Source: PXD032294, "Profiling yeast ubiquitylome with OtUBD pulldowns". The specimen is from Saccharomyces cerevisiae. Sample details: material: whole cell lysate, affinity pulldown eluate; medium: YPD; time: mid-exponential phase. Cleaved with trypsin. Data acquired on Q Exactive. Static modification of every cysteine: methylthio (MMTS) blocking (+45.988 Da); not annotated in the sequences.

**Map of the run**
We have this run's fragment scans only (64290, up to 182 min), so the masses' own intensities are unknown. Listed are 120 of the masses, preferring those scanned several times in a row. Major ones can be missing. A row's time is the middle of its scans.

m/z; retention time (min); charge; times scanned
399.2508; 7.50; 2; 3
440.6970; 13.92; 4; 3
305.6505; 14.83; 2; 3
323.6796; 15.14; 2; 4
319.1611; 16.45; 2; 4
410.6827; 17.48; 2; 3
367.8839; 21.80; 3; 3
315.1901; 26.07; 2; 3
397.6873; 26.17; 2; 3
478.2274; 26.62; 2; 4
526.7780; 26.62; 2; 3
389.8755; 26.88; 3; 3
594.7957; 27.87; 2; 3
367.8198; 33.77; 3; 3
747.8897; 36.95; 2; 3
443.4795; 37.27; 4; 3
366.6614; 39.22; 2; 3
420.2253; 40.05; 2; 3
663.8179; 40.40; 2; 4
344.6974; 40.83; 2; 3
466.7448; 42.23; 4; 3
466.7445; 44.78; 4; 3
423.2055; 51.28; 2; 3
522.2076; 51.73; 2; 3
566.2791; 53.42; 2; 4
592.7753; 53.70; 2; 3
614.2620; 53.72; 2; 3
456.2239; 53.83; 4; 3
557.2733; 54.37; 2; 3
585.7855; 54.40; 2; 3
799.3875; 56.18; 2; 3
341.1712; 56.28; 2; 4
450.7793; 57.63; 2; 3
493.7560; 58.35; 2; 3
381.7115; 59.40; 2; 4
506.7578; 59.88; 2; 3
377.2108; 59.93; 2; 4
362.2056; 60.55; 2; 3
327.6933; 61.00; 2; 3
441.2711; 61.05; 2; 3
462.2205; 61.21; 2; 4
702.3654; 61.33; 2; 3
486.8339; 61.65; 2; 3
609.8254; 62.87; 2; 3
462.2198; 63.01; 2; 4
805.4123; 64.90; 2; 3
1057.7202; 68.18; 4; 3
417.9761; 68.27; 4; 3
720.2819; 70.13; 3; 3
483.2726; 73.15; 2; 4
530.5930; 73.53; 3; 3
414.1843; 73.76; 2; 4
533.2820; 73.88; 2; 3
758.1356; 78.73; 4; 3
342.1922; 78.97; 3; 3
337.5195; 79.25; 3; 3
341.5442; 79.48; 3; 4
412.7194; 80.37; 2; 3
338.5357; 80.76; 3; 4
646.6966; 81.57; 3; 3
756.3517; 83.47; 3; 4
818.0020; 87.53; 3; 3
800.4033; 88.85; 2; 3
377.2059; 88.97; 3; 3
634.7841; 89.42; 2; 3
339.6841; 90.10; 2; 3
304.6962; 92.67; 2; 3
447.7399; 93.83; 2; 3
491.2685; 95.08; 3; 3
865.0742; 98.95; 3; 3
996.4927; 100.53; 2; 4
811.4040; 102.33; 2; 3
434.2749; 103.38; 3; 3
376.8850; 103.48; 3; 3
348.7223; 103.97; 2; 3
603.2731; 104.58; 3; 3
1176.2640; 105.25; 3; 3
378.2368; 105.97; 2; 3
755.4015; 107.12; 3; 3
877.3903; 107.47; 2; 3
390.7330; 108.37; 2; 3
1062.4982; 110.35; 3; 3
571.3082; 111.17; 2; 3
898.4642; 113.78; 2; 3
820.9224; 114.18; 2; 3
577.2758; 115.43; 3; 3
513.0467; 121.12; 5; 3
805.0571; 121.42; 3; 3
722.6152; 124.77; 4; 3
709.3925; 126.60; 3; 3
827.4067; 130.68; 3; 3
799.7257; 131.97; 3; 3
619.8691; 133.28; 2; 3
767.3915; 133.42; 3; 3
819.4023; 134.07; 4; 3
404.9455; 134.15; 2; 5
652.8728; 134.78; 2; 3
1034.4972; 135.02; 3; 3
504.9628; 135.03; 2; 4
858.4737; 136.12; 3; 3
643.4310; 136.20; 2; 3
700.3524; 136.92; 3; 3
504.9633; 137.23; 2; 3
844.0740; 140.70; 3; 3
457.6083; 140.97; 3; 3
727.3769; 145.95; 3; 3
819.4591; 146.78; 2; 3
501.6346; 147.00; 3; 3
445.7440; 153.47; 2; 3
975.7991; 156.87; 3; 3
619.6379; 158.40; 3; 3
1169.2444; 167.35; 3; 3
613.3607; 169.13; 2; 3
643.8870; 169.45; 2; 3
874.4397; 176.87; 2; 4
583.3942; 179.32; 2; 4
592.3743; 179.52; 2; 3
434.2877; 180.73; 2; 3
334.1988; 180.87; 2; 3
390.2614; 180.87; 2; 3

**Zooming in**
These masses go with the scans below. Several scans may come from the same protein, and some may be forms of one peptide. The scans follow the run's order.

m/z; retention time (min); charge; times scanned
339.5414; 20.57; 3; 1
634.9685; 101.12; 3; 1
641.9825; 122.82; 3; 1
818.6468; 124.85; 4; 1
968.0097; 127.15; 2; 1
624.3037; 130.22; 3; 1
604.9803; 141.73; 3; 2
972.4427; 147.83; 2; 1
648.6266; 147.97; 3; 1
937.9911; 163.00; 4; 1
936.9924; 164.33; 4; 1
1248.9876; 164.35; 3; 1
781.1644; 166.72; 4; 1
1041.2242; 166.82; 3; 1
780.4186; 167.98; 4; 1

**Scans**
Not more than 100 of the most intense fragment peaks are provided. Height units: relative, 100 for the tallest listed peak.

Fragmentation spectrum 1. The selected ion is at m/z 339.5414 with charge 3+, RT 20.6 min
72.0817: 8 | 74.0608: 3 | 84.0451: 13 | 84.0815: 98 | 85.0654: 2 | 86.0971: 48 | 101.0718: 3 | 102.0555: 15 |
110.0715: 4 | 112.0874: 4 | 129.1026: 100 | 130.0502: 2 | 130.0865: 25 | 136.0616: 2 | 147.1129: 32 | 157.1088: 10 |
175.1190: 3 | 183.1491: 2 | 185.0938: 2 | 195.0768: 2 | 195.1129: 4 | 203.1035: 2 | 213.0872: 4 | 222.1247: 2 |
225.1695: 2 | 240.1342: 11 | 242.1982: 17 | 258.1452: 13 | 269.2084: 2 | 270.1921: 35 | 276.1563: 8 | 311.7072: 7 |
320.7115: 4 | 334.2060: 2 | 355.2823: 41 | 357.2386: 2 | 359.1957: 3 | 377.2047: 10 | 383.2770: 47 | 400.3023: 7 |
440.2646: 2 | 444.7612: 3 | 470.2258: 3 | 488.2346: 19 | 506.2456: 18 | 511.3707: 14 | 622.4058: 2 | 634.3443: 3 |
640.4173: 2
Possible sequences:
1. RIIKETEK	firm, 99%
Peak labels: 147.1129 is y1, 74.0608 is y1(2+), 276.1563 is y2, 377.2047 is y3, 506.2456 is y4, 634.3443 is y5, 270.1921 is b2, 383.2770 is b3, 511.3707 is b4, 640.4173 is b5, 320.7115 is b5(2+), 129.1026 is y1-H2O, 130.0865 is y1-NH3, 258.1452 is y2-H2O, 359.1957 is y3-H2O, 488.2346 is y4-H2O, 622.4058 is b5-H2O, 311.7072 is b5-H2O(2+), 242.1982 is a2, 355.2823 is a3, 84.0451 is Imm-E-H2O, 84.0815 is Imm-K-NH3, 86.0971 is Imm-L/I, 102.0555 is Imm-E, 112.0874 is Imm-R-NH3

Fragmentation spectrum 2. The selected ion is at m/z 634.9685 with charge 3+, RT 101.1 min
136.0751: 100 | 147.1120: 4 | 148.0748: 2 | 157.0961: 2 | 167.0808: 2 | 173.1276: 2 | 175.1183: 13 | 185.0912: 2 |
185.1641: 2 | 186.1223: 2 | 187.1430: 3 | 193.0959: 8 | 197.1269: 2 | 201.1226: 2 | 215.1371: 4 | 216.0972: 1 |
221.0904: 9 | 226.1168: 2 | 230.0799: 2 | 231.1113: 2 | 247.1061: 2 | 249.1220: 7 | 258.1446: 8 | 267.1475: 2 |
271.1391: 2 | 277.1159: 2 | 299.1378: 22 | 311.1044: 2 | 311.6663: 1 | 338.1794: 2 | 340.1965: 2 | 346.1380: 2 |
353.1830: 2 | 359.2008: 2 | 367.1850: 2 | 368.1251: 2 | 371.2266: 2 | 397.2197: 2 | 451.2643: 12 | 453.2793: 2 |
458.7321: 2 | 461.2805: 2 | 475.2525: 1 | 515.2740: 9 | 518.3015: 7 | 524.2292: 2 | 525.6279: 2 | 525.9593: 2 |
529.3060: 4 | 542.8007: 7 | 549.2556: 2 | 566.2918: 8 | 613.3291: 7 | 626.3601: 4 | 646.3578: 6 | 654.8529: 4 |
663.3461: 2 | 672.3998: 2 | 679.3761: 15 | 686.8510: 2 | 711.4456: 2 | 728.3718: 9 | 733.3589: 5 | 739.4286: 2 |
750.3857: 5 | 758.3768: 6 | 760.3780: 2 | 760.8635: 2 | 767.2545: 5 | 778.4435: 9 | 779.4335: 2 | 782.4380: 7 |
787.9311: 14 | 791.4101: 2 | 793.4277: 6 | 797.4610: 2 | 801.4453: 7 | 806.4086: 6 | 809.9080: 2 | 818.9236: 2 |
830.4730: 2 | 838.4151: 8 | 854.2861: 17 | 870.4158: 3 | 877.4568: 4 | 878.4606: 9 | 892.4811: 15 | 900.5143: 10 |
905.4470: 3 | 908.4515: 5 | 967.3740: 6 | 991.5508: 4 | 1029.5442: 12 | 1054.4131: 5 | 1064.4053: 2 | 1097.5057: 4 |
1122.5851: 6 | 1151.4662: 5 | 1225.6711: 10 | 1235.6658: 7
Possible sequences:
1. YGYM[Oxidation]M[Oxidation]PVHNVIDIYR	firm, 99%
Peak labels: 175.1183 is y1, 338.1794 is y2, 451.2643 is y3, 566.2918 is y4, 679.3761 is y5, 340.1965 is y5(2+), 778.4435 is y6, 892.4811 is y7, 1029.5442 is y8, 515.2740 is y8(2+), 1225.6711 is y10, 613.3291 is y10(2+), 686.8510 is y11(2+), 760.3780 is y12(2+), 870.4158 is y14(2+), 221.0904 is b2, 654.8529 is y11-CH4SO(2+), 728.3718 is y12-CH4SO(2+), 838.4151 is y14-CH4SO(2+), 193.0959 is a2, 197.1269 is internal-PV, 311.1044 is internal-YM[Oxidation], 368.1251 is internal-GYM[Oxidation], 136.0751 is Imm-Y

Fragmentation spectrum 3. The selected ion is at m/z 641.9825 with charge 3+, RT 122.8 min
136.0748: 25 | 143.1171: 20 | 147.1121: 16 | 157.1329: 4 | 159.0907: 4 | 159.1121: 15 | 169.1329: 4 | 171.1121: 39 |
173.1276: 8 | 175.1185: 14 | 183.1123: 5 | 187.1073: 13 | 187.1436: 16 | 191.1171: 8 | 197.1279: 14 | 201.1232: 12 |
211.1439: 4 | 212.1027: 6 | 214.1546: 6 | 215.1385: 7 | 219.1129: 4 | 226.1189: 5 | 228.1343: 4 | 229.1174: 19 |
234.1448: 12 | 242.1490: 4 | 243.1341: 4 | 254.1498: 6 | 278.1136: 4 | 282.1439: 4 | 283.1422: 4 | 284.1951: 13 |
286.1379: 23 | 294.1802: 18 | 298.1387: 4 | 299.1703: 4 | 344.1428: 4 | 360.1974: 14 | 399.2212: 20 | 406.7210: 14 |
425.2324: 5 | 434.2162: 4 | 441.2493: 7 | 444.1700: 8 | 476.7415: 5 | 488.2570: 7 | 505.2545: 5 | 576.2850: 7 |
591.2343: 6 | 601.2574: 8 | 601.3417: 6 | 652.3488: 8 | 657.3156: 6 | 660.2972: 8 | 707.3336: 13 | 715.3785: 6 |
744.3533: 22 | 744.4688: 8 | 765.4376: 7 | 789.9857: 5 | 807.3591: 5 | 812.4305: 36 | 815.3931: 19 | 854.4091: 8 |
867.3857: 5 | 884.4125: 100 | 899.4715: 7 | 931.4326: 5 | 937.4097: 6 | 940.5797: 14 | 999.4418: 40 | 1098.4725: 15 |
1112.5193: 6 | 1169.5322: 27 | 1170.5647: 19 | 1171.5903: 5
Possible sequences:
1. AFPPSSGSFFSPNLQGQR	good, 90%
Peak labels: 175.1185 is y1, 360.1974 is y3, 488.2570 is y4, 601.3417 is y5, 715.3785 is y6, 812.4305 is y7, 406.7210 is y7(2+), 899.4715 is y8, 219.1129 is b2, 1112.5193 is b11, 191.1171 is a2

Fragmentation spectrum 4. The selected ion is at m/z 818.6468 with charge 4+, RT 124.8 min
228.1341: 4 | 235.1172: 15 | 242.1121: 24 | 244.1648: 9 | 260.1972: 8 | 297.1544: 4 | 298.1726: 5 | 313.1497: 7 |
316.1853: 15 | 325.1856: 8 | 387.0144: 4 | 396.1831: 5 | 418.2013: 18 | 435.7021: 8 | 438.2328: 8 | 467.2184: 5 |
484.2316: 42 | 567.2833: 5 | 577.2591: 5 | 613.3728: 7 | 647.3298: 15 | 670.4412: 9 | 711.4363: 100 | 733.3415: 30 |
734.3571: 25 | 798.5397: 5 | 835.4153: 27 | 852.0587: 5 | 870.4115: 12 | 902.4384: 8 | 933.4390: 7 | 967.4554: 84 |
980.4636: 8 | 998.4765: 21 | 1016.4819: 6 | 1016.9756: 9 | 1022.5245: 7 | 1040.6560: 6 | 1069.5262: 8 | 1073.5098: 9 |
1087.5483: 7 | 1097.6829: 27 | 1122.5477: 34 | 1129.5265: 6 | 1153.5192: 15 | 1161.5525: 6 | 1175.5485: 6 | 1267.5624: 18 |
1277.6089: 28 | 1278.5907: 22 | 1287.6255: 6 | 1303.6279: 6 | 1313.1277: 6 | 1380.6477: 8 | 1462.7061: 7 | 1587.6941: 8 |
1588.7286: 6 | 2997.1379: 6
Possible sequences: no confident match

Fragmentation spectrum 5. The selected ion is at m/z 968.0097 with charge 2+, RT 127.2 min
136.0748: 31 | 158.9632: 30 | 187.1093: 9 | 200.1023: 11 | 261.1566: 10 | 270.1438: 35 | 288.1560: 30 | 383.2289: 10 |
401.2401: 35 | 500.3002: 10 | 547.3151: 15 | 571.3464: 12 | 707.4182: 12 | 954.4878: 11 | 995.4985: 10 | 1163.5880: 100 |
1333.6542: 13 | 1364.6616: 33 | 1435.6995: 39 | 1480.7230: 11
Possible sequences:
1. SSLLVASNPAFASDVELSK	good, 90%
Peak labels: 995.4985 is y9, 1163.5880 is y11, 1364.6616 is y13, 1435.6995 is y14, 288.1560 is b3, 401.2401 is b4, 500.3002 is b5, 571.3464 is b6, 270.1438 is b3-H2O, 383.2289 is b4-H2O

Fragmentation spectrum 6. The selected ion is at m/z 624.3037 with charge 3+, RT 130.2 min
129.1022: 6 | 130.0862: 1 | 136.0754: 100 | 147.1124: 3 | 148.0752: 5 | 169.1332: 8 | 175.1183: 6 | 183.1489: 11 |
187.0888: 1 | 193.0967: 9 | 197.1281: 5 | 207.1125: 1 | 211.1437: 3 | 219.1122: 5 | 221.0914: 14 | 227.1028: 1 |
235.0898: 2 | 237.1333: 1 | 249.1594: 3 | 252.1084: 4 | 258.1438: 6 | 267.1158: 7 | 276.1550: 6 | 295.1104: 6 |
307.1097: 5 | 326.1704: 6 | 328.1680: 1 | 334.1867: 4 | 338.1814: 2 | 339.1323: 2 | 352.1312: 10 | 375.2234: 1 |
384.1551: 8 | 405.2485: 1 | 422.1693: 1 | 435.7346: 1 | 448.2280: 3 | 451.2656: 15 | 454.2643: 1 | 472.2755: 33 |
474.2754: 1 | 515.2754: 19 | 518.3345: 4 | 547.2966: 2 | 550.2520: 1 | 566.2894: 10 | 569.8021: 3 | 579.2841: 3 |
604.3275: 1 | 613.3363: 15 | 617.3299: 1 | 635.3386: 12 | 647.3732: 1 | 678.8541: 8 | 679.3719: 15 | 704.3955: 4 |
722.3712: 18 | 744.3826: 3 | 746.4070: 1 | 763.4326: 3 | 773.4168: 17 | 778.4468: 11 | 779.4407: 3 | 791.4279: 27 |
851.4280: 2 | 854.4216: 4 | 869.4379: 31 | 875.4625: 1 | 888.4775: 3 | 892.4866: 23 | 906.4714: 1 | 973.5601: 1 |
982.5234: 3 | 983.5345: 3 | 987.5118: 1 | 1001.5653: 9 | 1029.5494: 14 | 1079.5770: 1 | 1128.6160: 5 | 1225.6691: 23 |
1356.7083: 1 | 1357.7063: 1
Against scan 2, this peptide measures about 31.99 Da lighter. The peaks in common include scan 2's y4, y5, y6, y7, y8, y8(2+), y10 and y10(2+). Shifted by that mass, divided by the ion's charge: scan 2's y12(2+) to 744.3826, y14(2+) to 854.4216.
Possible sequences:
1. YGYMMPVHNVIDIYR	firm, 99%
Peak labels: 175.1183 is y1, 338.1814 is y2, 451.2656 is y3, 566.2894 is y4, 679.3719 is y5, 778.4468 is y6, 892.4866 is y7, 1029.5494 is y8, 515.2754 is y8(2+), 1128.6160 is y9, 1225.6691 is y10, 613.3363 is y10(2+), 1356.7083 is y11, 678.8541 is y11(2+), 744.3826 is y12(2+), 854.4216 is y14(2+), 221.0914 is b2, 384.1551 is b3, 875.4625 is y7-NH3, 604.3275 is y10-H2O(2+), 193.0967 is a2, 169.1332 is internal-PV-CO, 197.1281 is internal-PV, 237.1333 is internal-VH, 252.1084 is internal-HN, 267.1158 is internal-YM-CO, 295.1104 is internal-YM, 328.1680 is internal-MPV, 334.1867 is internal-PVH, 352.1312 is internal-GYM, 448.2280 is internal-PVHN, 547.2966 is internal-PVHNV, 136.0754 is Imm-Y, 1357.7063 is y11+i

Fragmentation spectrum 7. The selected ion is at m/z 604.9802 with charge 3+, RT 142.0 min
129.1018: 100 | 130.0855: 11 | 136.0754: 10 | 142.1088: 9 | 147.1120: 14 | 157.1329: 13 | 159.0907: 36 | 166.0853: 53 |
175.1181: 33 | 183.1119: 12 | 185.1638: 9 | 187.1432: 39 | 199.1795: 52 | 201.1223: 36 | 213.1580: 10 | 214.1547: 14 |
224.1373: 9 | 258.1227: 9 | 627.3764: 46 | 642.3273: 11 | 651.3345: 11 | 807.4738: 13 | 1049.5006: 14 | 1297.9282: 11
Possible sequences: no confident match

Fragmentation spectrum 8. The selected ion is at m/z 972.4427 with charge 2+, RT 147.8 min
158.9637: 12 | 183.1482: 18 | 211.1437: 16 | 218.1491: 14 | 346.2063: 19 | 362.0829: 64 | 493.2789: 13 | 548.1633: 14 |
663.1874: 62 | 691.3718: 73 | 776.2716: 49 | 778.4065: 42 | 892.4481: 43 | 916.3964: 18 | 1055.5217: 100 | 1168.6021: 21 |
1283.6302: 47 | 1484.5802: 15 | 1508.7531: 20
Possible sequences:
1. IPCDWDIYNSPTFQAK	good, 90%
Peak labels: 218.1491 is y2, 346.2063 is y3, 493.2789 is y4, 691.3718 is y6, 778.4065 is y7, 892.4481 is y8, 1055.5217 is y9, 1168.6021 is y10, 1283.6302 is y11, 211.1437 is b2, 776.2716 is b6, 183.1482 is a2, 362.0829 is internal-PCD, 548.1633 is internal-PCDW, 663.1874 is internal-PCDWD

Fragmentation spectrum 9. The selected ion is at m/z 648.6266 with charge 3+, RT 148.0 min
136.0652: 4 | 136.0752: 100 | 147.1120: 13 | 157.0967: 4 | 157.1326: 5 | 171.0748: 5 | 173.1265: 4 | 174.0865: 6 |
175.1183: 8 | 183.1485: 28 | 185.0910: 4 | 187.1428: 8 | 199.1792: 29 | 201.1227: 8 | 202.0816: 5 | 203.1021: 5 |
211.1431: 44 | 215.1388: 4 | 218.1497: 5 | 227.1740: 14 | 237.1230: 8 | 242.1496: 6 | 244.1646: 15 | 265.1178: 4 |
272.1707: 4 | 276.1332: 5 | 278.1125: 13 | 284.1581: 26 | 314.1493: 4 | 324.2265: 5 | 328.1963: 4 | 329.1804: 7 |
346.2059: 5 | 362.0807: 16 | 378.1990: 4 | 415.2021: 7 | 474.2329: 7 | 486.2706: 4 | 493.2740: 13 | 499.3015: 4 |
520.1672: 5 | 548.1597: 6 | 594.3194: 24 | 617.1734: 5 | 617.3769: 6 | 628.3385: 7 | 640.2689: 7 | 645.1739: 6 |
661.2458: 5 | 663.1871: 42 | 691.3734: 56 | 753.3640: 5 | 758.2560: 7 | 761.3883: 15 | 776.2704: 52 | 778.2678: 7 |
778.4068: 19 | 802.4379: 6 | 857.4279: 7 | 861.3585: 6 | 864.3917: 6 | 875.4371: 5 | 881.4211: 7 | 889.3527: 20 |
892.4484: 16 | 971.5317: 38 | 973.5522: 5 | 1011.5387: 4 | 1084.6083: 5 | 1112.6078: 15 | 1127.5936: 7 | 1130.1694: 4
The same neutral mass as scan 8, in a different charge state and at about the same time. The peaks in common include that scan's b2, b6, y2, y3, y4, y6, y7 and y8.
Possible sequences:
1. IPCDWDIYNSPTFQAK	firm, 99%
Peak labels: 147.1120 is y1, 218.1497 is y2, 346.2059 is y3, 493.2740 is y4, 594.3194 is y5, 691.3734 is y6, 778.4068 is y7, 892.4484 is y8, 211.1431 is b2, 661.2458 is b5, 776.2704 is b6, 889.3527 is b7, 201.1227 is y2-NH3, 328.1963 is y3-H2O, 329.1804 is y3-NH3, 758.2560 is b6-H2O, 183.1485 is a2, 861.3585 is a7, 157.0967 is internal-SP-CO, 174.0865 is internal-NS-CO, 185.0910 is internal-SP, 202.0816 is internal-NS, 276.1332 is internal-FQ, 278.1125 is internal-YN, 362.0807 is internal-PCD, 474.2329 is internal-PTFQ, 548.1597 is internal-PCDW, 663.1871 is internal-PCDWD, 136.0752 is Imm-Y

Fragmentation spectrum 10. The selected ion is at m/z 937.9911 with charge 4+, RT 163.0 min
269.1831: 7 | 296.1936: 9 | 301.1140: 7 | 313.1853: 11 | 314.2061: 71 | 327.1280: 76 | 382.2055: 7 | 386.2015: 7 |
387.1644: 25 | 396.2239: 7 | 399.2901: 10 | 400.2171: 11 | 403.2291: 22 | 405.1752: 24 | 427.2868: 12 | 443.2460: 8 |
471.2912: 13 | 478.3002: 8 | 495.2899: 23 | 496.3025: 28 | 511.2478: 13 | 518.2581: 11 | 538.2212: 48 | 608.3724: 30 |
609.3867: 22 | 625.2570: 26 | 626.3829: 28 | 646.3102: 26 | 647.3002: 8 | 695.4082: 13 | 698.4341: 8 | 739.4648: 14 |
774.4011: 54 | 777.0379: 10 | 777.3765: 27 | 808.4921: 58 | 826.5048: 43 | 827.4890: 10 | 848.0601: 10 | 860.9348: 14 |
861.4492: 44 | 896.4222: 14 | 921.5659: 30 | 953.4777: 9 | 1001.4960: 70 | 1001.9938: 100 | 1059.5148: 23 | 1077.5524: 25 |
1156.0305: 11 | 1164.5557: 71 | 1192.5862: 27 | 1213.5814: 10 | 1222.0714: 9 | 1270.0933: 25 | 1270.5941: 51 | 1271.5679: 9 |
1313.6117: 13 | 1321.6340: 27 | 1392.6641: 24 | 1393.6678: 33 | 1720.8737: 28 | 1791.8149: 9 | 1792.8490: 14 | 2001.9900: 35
Possible sequences:
1. TVLLSIQALLASPNPNDPLANDVAEDW[Trp->Kynurenin]IKNEQGAK	tentative, 40%
Peak labels: 403.2291 is y4, 646.3102 is y6, 774.4011 is y7, 1077.5524 is y9, 1192.5862 is y10, 1321.6340 is y11, 1392.6641 is y12, 1791.8149 is y16, 896.4222 is y16(2+), 2001.9900 is y18, 1001.4960 is y18(2+), 1164.5557 is y21(2+), 1270.0933 is y23(2+), 1313.6117 is y24(2+), 314.2061 is b3, 427.2868 is b4, 826.5048 is b8, 386.2015 is y4-NH3, 1156.0305 is y21-NH3(2+), 296.1936 is b3-H2O, 496.3025 is b5-H2O, 609.3867 is b6-H2O, 808.4921 is b8-H2O, 921.5659 is b9-H2O, 399.2901 is a4, 301.1140 is internal-AND, 313.1853 is internal-IQA, 327.1280 is internal-PND, 396.2239 is internal-PLAN, 400.2171 is internal-SIQA, 511.2478 is internal-PLAND, 538.2212 is internal-PNPND, 1001.9938 is y18(2+)+i, 1270.5941 is y23(2+)+i, 1393.6678 is y12+i

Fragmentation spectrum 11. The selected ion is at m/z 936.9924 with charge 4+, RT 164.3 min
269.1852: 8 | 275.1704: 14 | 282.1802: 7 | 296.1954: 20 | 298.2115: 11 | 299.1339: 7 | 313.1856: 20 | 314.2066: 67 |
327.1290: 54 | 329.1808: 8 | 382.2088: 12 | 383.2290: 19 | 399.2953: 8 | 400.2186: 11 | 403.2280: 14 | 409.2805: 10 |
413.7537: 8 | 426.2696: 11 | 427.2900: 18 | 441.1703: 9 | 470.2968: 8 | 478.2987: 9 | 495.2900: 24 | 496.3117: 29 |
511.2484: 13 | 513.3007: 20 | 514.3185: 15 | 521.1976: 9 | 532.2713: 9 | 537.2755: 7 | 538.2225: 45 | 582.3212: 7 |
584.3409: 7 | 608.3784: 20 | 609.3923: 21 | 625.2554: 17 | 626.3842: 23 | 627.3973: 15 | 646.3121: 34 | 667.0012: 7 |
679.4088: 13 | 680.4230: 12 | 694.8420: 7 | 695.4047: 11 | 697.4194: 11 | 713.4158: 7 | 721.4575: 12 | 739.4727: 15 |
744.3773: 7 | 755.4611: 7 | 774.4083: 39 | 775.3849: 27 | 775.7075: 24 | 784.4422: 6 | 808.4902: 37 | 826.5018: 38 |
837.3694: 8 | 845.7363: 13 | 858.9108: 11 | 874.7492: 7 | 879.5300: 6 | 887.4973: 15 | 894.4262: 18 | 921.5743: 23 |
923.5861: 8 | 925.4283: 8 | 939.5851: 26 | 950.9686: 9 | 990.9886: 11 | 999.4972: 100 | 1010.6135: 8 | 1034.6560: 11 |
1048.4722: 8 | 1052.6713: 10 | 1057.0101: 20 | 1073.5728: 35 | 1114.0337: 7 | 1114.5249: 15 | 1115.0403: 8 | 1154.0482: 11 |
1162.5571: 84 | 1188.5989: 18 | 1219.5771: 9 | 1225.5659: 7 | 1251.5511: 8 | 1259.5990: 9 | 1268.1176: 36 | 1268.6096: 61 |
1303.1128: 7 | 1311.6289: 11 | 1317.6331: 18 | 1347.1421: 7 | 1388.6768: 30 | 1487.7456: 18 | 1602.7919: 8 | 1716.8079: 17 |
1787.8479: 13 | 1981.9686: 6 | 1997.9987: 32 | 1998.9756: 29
Possible sequences:
1. TVLLSIQALLASPNPNDPLANDVAEDWIKNEQGAK	firm, 99%
Peak labels: 275.1704 is y3, 403.2280 is y4, 532.2713 is y5, 646.3121 is y6, 774.4083 is y7, 887.4973 is y8, 1073.5728 is y9, 1188.5989 is y10, 1317.6331 is y11, 1388.6768 is y12, 694.8420 is y12(2+), 1487.7456 is y13, 744.3773 is y13(2+), 1716.8079 is y15, 858.9108 is y15(2+), 1787.8479 is y16, 894.4262 is y16(2+), 950.9686 is y17(2+), 1997.9987 is y18, 999.4972 is y18(2+), 1057.0101 is y19(2+), 1114.0337 is y20(2+), 1162.5571 is y21(2+), 1219.5771 is y22(2+), 1268.1176 is y23(2+), 845.7363 is y23(3+), 1311.6289 is y24(2+), 874.7492 is y24(3+), 1347.1421 is y25(2+), 314.2066 is b3, 427.2900 is b4, 514.3185 is b5, 755.4611 is b7, 826.5018 is b8, 939.5851 is b9, 1052.6713 is b10, 990.9886 is y18-NH3(2+), 1154.0482 is y21-NH3(2+), 1259.5990 is y23-NH3(2+), 1303.1128 is y24-NH3(2+), 296.1954 is b3-H2O, 409.2805 is b4-H2O, 496.3117 is b5-H2O, 609.3923 is b6-H2O, 808.4902 is b8-H2O, 921.5743 is b9-H2O, 1034.6560 is b10-H2O, 399.2953 is a4, 282.1802 is internal-PLA, 298.2115 is internal-ALL, 299.1339 is internal-SPN, 313.1856 is internal-IQA, 327.1290 is internal-PND, 329.1808 is internal-SIQ, 400.2186 is internal-SIQA, 426.2696 is internal-IQAL, 441.1703 is internal-NPND, 511.2484 is internal-PLAND, 538.2225 is internal-PNPND, 1268.6096 is y23(2+)+i

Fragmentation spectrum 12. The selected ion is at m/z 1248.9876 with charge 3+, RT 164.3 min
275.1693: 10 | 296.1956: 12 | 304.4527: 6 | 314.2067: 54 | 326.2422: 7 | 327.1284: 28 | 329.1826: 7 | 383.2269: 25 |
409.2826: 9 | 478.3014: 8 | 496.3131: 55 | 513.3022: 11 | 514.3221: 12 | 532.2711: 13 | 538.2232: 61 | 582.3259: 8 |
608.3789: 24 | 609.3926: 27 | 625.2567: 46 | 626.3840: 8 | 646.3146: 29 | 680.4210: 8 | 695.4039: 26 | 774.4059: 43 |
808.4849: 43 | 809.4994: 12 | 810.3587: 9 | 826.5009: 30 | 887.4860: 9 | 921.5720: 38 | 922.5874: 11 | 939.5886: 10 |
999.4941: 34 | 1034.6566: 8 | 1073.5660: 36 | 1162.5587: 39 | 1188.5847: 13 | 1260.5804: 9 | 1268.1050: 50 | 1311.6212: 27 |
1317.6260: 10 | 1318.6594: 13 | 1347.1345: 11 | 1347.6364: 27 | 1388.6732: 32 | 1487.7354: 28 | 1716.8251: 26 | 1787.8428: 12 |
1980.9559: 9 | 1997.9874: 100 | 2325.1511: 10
The same neutral mass as scan 11, in a different charge state and at about the same time. The peaks in common include that scan's y15, y16, y18, y18(2+), y21(2+), y23(2+), y24(2+) and y25(2+).
Possible sequences:
1. TVLLSIQALLASPNPNDPLANDVAEDWIKNEQGAK	firm, 99%
Peak labels: 275.1693 is y3, 532.2711 is y5, 646.3146 is y6, 774.4059 is y7, 887.4860 is y8, 1073.5660 is y9, 1188.5847 is y10, 1317.6260 is y11, 1388.6732 is y12, 1487.7354 is y13, 1716.8251 is y15, 1787.8428 is y16, 1997.9874 is y18, 999.4941 is y18(2+), 1162.5587 is y21(2+), 1268.1050 is y23(2+), 1311.6212 is y24(2+), 1347.1345 is y25(2+), 314.2067 is b3, 514.3221 is b5, 826.5009 is b8, 939.5886 is b9, 1980.9559 is y18-NH3, 296.1956 is b3-H2O, 409.2826 is b4-H2O, 496.3131 is b5-H2O, 609.3926 is b6-H2O, 808.4849 is b8-H2O, 921.5720 is b9-H2O, 1034.6566 is b10-H2O, 326.2422 is internal-VLL, 327.1284 is internal-PND, 329.1826 is internal-SIQ, 538.2232 is internal-PNPND, 1347.6364 is y25(2+)+i

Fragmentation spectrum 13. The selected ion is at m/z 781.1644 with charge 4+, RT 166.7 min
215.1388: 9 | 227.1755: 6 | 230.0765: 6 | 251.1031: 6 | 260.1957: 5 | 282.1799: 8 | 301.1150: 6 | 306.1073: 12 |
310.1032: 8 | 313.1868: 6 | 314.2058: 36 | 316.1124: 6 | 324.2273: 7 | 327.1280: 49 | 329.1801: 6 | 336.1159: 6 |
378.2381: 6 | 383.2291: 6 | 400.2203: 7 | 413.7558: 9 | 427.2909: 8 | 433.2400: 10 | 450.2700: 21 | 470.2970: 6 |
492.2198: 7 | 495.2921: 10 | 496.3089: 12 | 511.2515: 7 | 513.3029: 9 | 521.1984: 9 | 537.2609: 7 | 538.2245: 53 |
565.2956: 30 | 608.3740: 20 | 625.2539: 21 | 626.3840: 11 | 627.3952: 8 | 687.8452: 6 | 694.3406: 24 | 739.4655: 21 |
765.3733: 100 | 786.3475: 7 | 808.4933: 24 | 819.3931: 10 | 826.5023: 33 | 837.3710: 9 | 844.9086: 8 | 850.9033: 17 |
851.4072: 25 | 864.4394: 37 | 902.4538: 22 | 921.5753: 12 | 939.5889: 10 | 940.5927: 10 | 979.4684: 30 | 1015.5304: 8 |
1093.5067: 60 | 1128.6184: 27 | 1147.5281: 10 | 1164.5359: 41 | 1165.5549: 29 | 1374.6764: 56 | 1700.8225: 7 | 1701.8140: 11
Compared with scan 11, this peptide measures about 623.31 Da lighter. The peaks in common include that scan's b3, b4, b8 and b9. Moved by the same mass: that scan's y9 to 450.2700 (y3 here), y10 to 565.2956 (y4 here), y12 to 765.3733 (y6 here), y13 to 864.4394 (y7 here), y15 to 1093.5067 (y9 here).
Possible sequences:
1. TVLLSIQALLASPNPNDPLANDVAEDW[Trp->Kynurenin]IK	good, 90%
Peak labels: 260.1957 is y2, 450.2700 is y3, 565.2956 is y4, 694.3406 is y5, 765.3733 is y6, 864.4394 is y7, 979.4684 is y8, 1093.5067 is y9, 1164.5359 is y10, 1374.6764 is y12, 687.8452 is y12(2+), 1700.8225 is y15, 850.9033 is y15(2+), 314.2058 is b3, 427.2909 is b4, 627.3952 is b6, 826.5023 is b8, 939.5889 is b9, 433.2400 is y3-NH3, 1147.5281 is y10-NH3, 496.3089 is b5-H2O, 808.4933 is b8-H2O, 921.5753 is b9-H2O, 227.1755 is internal-LL, 230.0765 is internal-ND, 282.1799 is internal-PLA, 301.1150 is internal-AND, 306.1073 is internal-DW[Trp->Kynurenin], 313.1868 is internal-IQA, 316.1124 is internal-AED, 327.1280 is internal-PND, 329.1801 is internal-SIQ, 400.2203 is internal-SIQA, 511.2515 is internal-PLAND, 537.2609 is internal-PNDPL, 538.2245 is internal-PNPND, 851.4072 is y15(2+)+i, 940.5927 is b9+i, 1701.8140 is y15+i

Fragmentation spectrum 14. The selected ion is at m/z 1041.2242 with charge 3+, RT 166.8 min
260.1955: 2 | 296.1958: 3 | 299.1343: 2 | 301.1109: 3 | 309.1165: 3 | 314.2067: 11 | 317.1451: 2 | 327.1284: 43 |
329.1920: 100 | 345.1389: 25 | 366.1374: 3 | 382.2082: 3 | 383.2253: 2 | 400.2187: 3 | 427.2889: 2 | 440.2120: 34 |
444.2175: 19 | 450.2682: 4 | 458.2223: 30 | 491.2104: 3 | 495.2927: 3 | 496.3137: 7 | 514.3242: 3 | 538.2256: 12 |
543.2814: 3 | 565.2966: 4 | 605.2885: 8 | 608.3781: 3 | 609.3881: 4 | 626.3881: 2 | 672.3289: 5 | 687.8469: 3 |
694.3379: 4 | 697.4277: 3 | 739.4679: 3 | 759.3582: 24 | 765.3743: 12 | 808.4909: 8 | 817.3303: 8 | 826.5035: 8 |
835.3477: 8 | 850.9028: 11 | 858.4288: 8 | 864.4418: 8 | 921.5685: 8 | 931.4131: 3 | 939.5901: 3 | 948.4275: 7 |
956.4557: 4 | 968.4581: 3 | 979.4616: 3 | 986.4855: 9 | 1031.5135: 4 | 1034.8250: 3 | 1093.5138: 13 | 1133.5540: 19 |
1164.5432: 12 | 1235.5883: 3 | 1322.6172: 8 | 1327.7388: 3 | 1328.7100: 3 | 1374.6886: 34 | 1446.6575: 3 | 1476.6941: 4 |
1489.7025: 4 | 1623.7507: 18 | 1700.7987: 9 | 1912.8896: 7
Same neutral mass as scan 13, in a different charge state and at about the same time. Shared peaks include that scan's y7, y8, y9, y10, y12, y12(2+), y15 and y15(2+).
Possible sequences:
1. TVLLSIQALLASPNPNDPLANDVAEDW[Trp->Kynurenin]IK	good, 90%
Peak labels: 260.1955 is y2, 450.2682 is y3, 565.2966 is y4, 694.3379 is y5, 765.3743 is y6, 864.4418 is y7, 979.4616 is y8, 1093.5138 is y9, 1164.5432 is y10, 1374.6886 is y12, 687.8469 is y12(2+), 1489.7025 is y13, 1700.7987 is y15, 850.9028 is y15(2+), 956.4557 is y17(2+), 314.2067 is b3, 427.2889 is b4, 514.3242 is b5, 826.5035 is b8, 939.5901 is b9, 296.1958 is b3-H2O, 496.3137 is b5-H2O, 609.3881 is b6-H2O, 808.4909 is b8-H2O, 921.5685 is b9-H2O, 299.1343 is internal-SPN, 301.1109 is internal-AND, 327.1284 is internal-PND, 400.2187 is internal-SIQA, 440.2120 is internal-NDPL, 538.2256 is internal-PNPND

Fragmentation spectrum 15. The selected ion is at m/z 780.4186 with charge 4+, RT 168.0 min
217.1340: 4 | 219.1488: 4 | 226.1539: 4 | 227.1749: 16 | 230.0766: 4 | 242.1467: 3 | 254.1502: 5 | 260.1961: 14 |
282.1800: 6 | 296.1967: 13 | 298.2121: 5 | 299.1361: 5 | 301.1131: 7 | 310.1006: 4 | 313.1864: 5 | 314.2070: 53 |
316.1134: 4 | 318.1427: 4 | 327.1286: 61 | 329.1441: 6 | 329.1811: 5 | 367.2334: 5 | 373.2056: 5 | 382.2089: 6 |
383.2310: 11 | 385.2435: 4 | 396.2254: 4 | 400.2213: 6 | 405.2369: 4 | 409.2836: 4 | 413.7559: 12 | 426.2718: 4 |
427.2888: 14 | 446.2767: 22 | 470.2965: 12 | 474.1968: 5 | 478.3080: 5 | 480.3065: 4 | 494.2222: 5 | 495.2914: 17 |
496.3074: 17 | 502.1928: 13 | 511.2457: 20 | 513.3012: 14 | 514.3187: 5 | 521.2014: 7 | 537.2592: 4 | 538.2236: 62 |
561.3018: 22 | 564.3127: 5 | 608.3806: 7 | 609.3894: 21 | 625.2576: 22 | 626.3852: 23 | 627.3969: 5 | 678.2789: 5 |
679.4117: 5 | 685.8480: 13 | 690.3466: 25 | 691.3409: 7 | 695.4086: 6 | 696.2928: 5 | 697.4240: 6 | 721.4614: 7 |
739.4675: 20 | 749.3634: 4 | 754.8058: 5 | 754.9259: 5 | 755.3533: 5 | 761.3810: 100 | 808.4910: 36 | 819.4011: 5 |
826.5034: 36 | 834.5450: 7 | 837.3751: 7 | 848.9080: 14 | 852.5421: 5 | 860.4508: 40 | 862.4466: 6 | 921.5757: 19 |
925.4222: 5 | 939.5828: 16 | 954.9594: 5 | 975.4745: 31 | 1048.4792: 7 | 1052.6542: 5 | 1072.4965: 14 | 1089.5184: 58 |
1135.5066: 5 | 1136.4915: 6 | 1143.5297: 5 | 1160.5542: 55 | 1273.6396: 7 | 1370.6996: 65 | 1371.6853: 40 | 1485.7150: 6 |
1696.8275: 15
Possible sequences:
1. TVLLSIQALLASPNPNDPLANDVAEDWIK as its M+1 isotope	good, 95%
Peak labels: 260.1961 is y2, 446.2767 is y3, 561.3018 is y4, 690.3466 is y5, 761.3810 is y6, 860.4508 is y7, 975.4745 is y8, 1089.5184 is y9, 1160.5542 is y10, 1273.6396 is y11, 1370.6996 is y12, 685.8480 is y12(2+), 1485.7150 is y13, 1696.8275 is y15, 848.9080 is y15(2+), 314.2070 is b3, 427.2888 is b4, 514.3187 is b5, 627.3969 is b6, 826.5034 is b8, 939.5828 is b9, 1052.6542 is b10, 1072.4965 is y9-NH3, 1143.5297 is y10-NH3, 296.1967 is b3-H2O, 409.2836 is b4-H2O, 496.3074 is b5-H2O, 609.3894 is b6-H2O, 808.4910 is b8-H2O, 921.5757 is b9-H2O, 227.1749 is internal-LL, 230.0766 is internal-ND, 282.1800 is internal-PLA, 298.2121 is internal-ALL, 299.1361 is internal-SPN, 301.1131 is internal-AND, 313.1864 is internal-IQA, 316.1134 is internal-AED, 327.1286 is internal-PND, 329.1441 is internal-NDV, 329.1811 is internal-SIQ, 385.2435 is internal-LLAS, 396.2254 is internal-PLAN, 400.2213 is internal-SIQA, 426.2718 is internal-IQAL, 502.1928 is internal-AEDW, 511.2457 is internal-PLAND, 538.2236 is internal-PNPND

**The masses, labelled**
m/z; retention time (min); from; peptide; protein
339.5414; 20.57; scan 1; RIIKETEK; UBC13
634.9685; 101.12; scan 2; YGYM[Oxidation]M[Oxidation]PVHNVIDIYR; YJR015W
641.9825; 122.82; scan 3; AFPPSSGSFFSPNLQGQR; YJR015W
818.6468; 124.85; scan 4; unassigned; -
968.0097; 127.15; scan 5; SSLLVASNPAFASDVELSK; VAC7
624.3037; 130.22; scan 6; YGYMMPVHNVIDIYR; YJR015W
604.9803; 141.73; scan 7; unassigned; -
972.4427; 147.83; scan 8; IPCDWDIYNSPTFQAK; YJR015W
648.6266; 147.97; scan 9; IPCDWDIYNSPTFQAK; YJR015W
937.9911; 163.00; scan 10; TVLLSIQALLASPNPNDPLANDVAEDW[Trp->Kynurenin]IKNEQGAK (only a guess); UBC13, if the peptide is right
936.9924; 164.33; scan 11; TVLLSIQALLASPNPNDPLANDVAEDWIKNEQGAK; UBC13
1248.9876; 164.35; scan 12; TVLLSIQALLASPNPNDPLANDVAEDWIKNEQGAK; UBC13
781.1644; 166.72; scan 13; TVLLSIQALLASPNPNDPLANDVAEDW[Trp->Kynurenin]IK; UBC13
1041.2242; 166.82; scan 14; TVLLSIQALLASPNPNDPLANDVAEDW[Trp->Kynurenin]IK; UBC13
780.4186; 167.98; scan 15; TVLLSIQALLASPNPNDPLANDVAEDWIK as its M+1 isotope; UBC13

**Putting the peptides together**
- Scans 1, 11, 12, 13, 14 and 15: 3 peptides of Ubiquitin-conjugating enzyme E2 13 (UBC13, P52490). These scans cover residues 7-14 and 103-137 of its 153 residues. Scan 10 may belong here too.
- Scans 2, 3, 6, 8 and 9: 3 peptides of Uncharacterized endoplasmic reticulum membrane protein YJR015W (YJR015W, P47090). These scans cover residues 66-83, 158-173 and 445-459 of its 510 residues.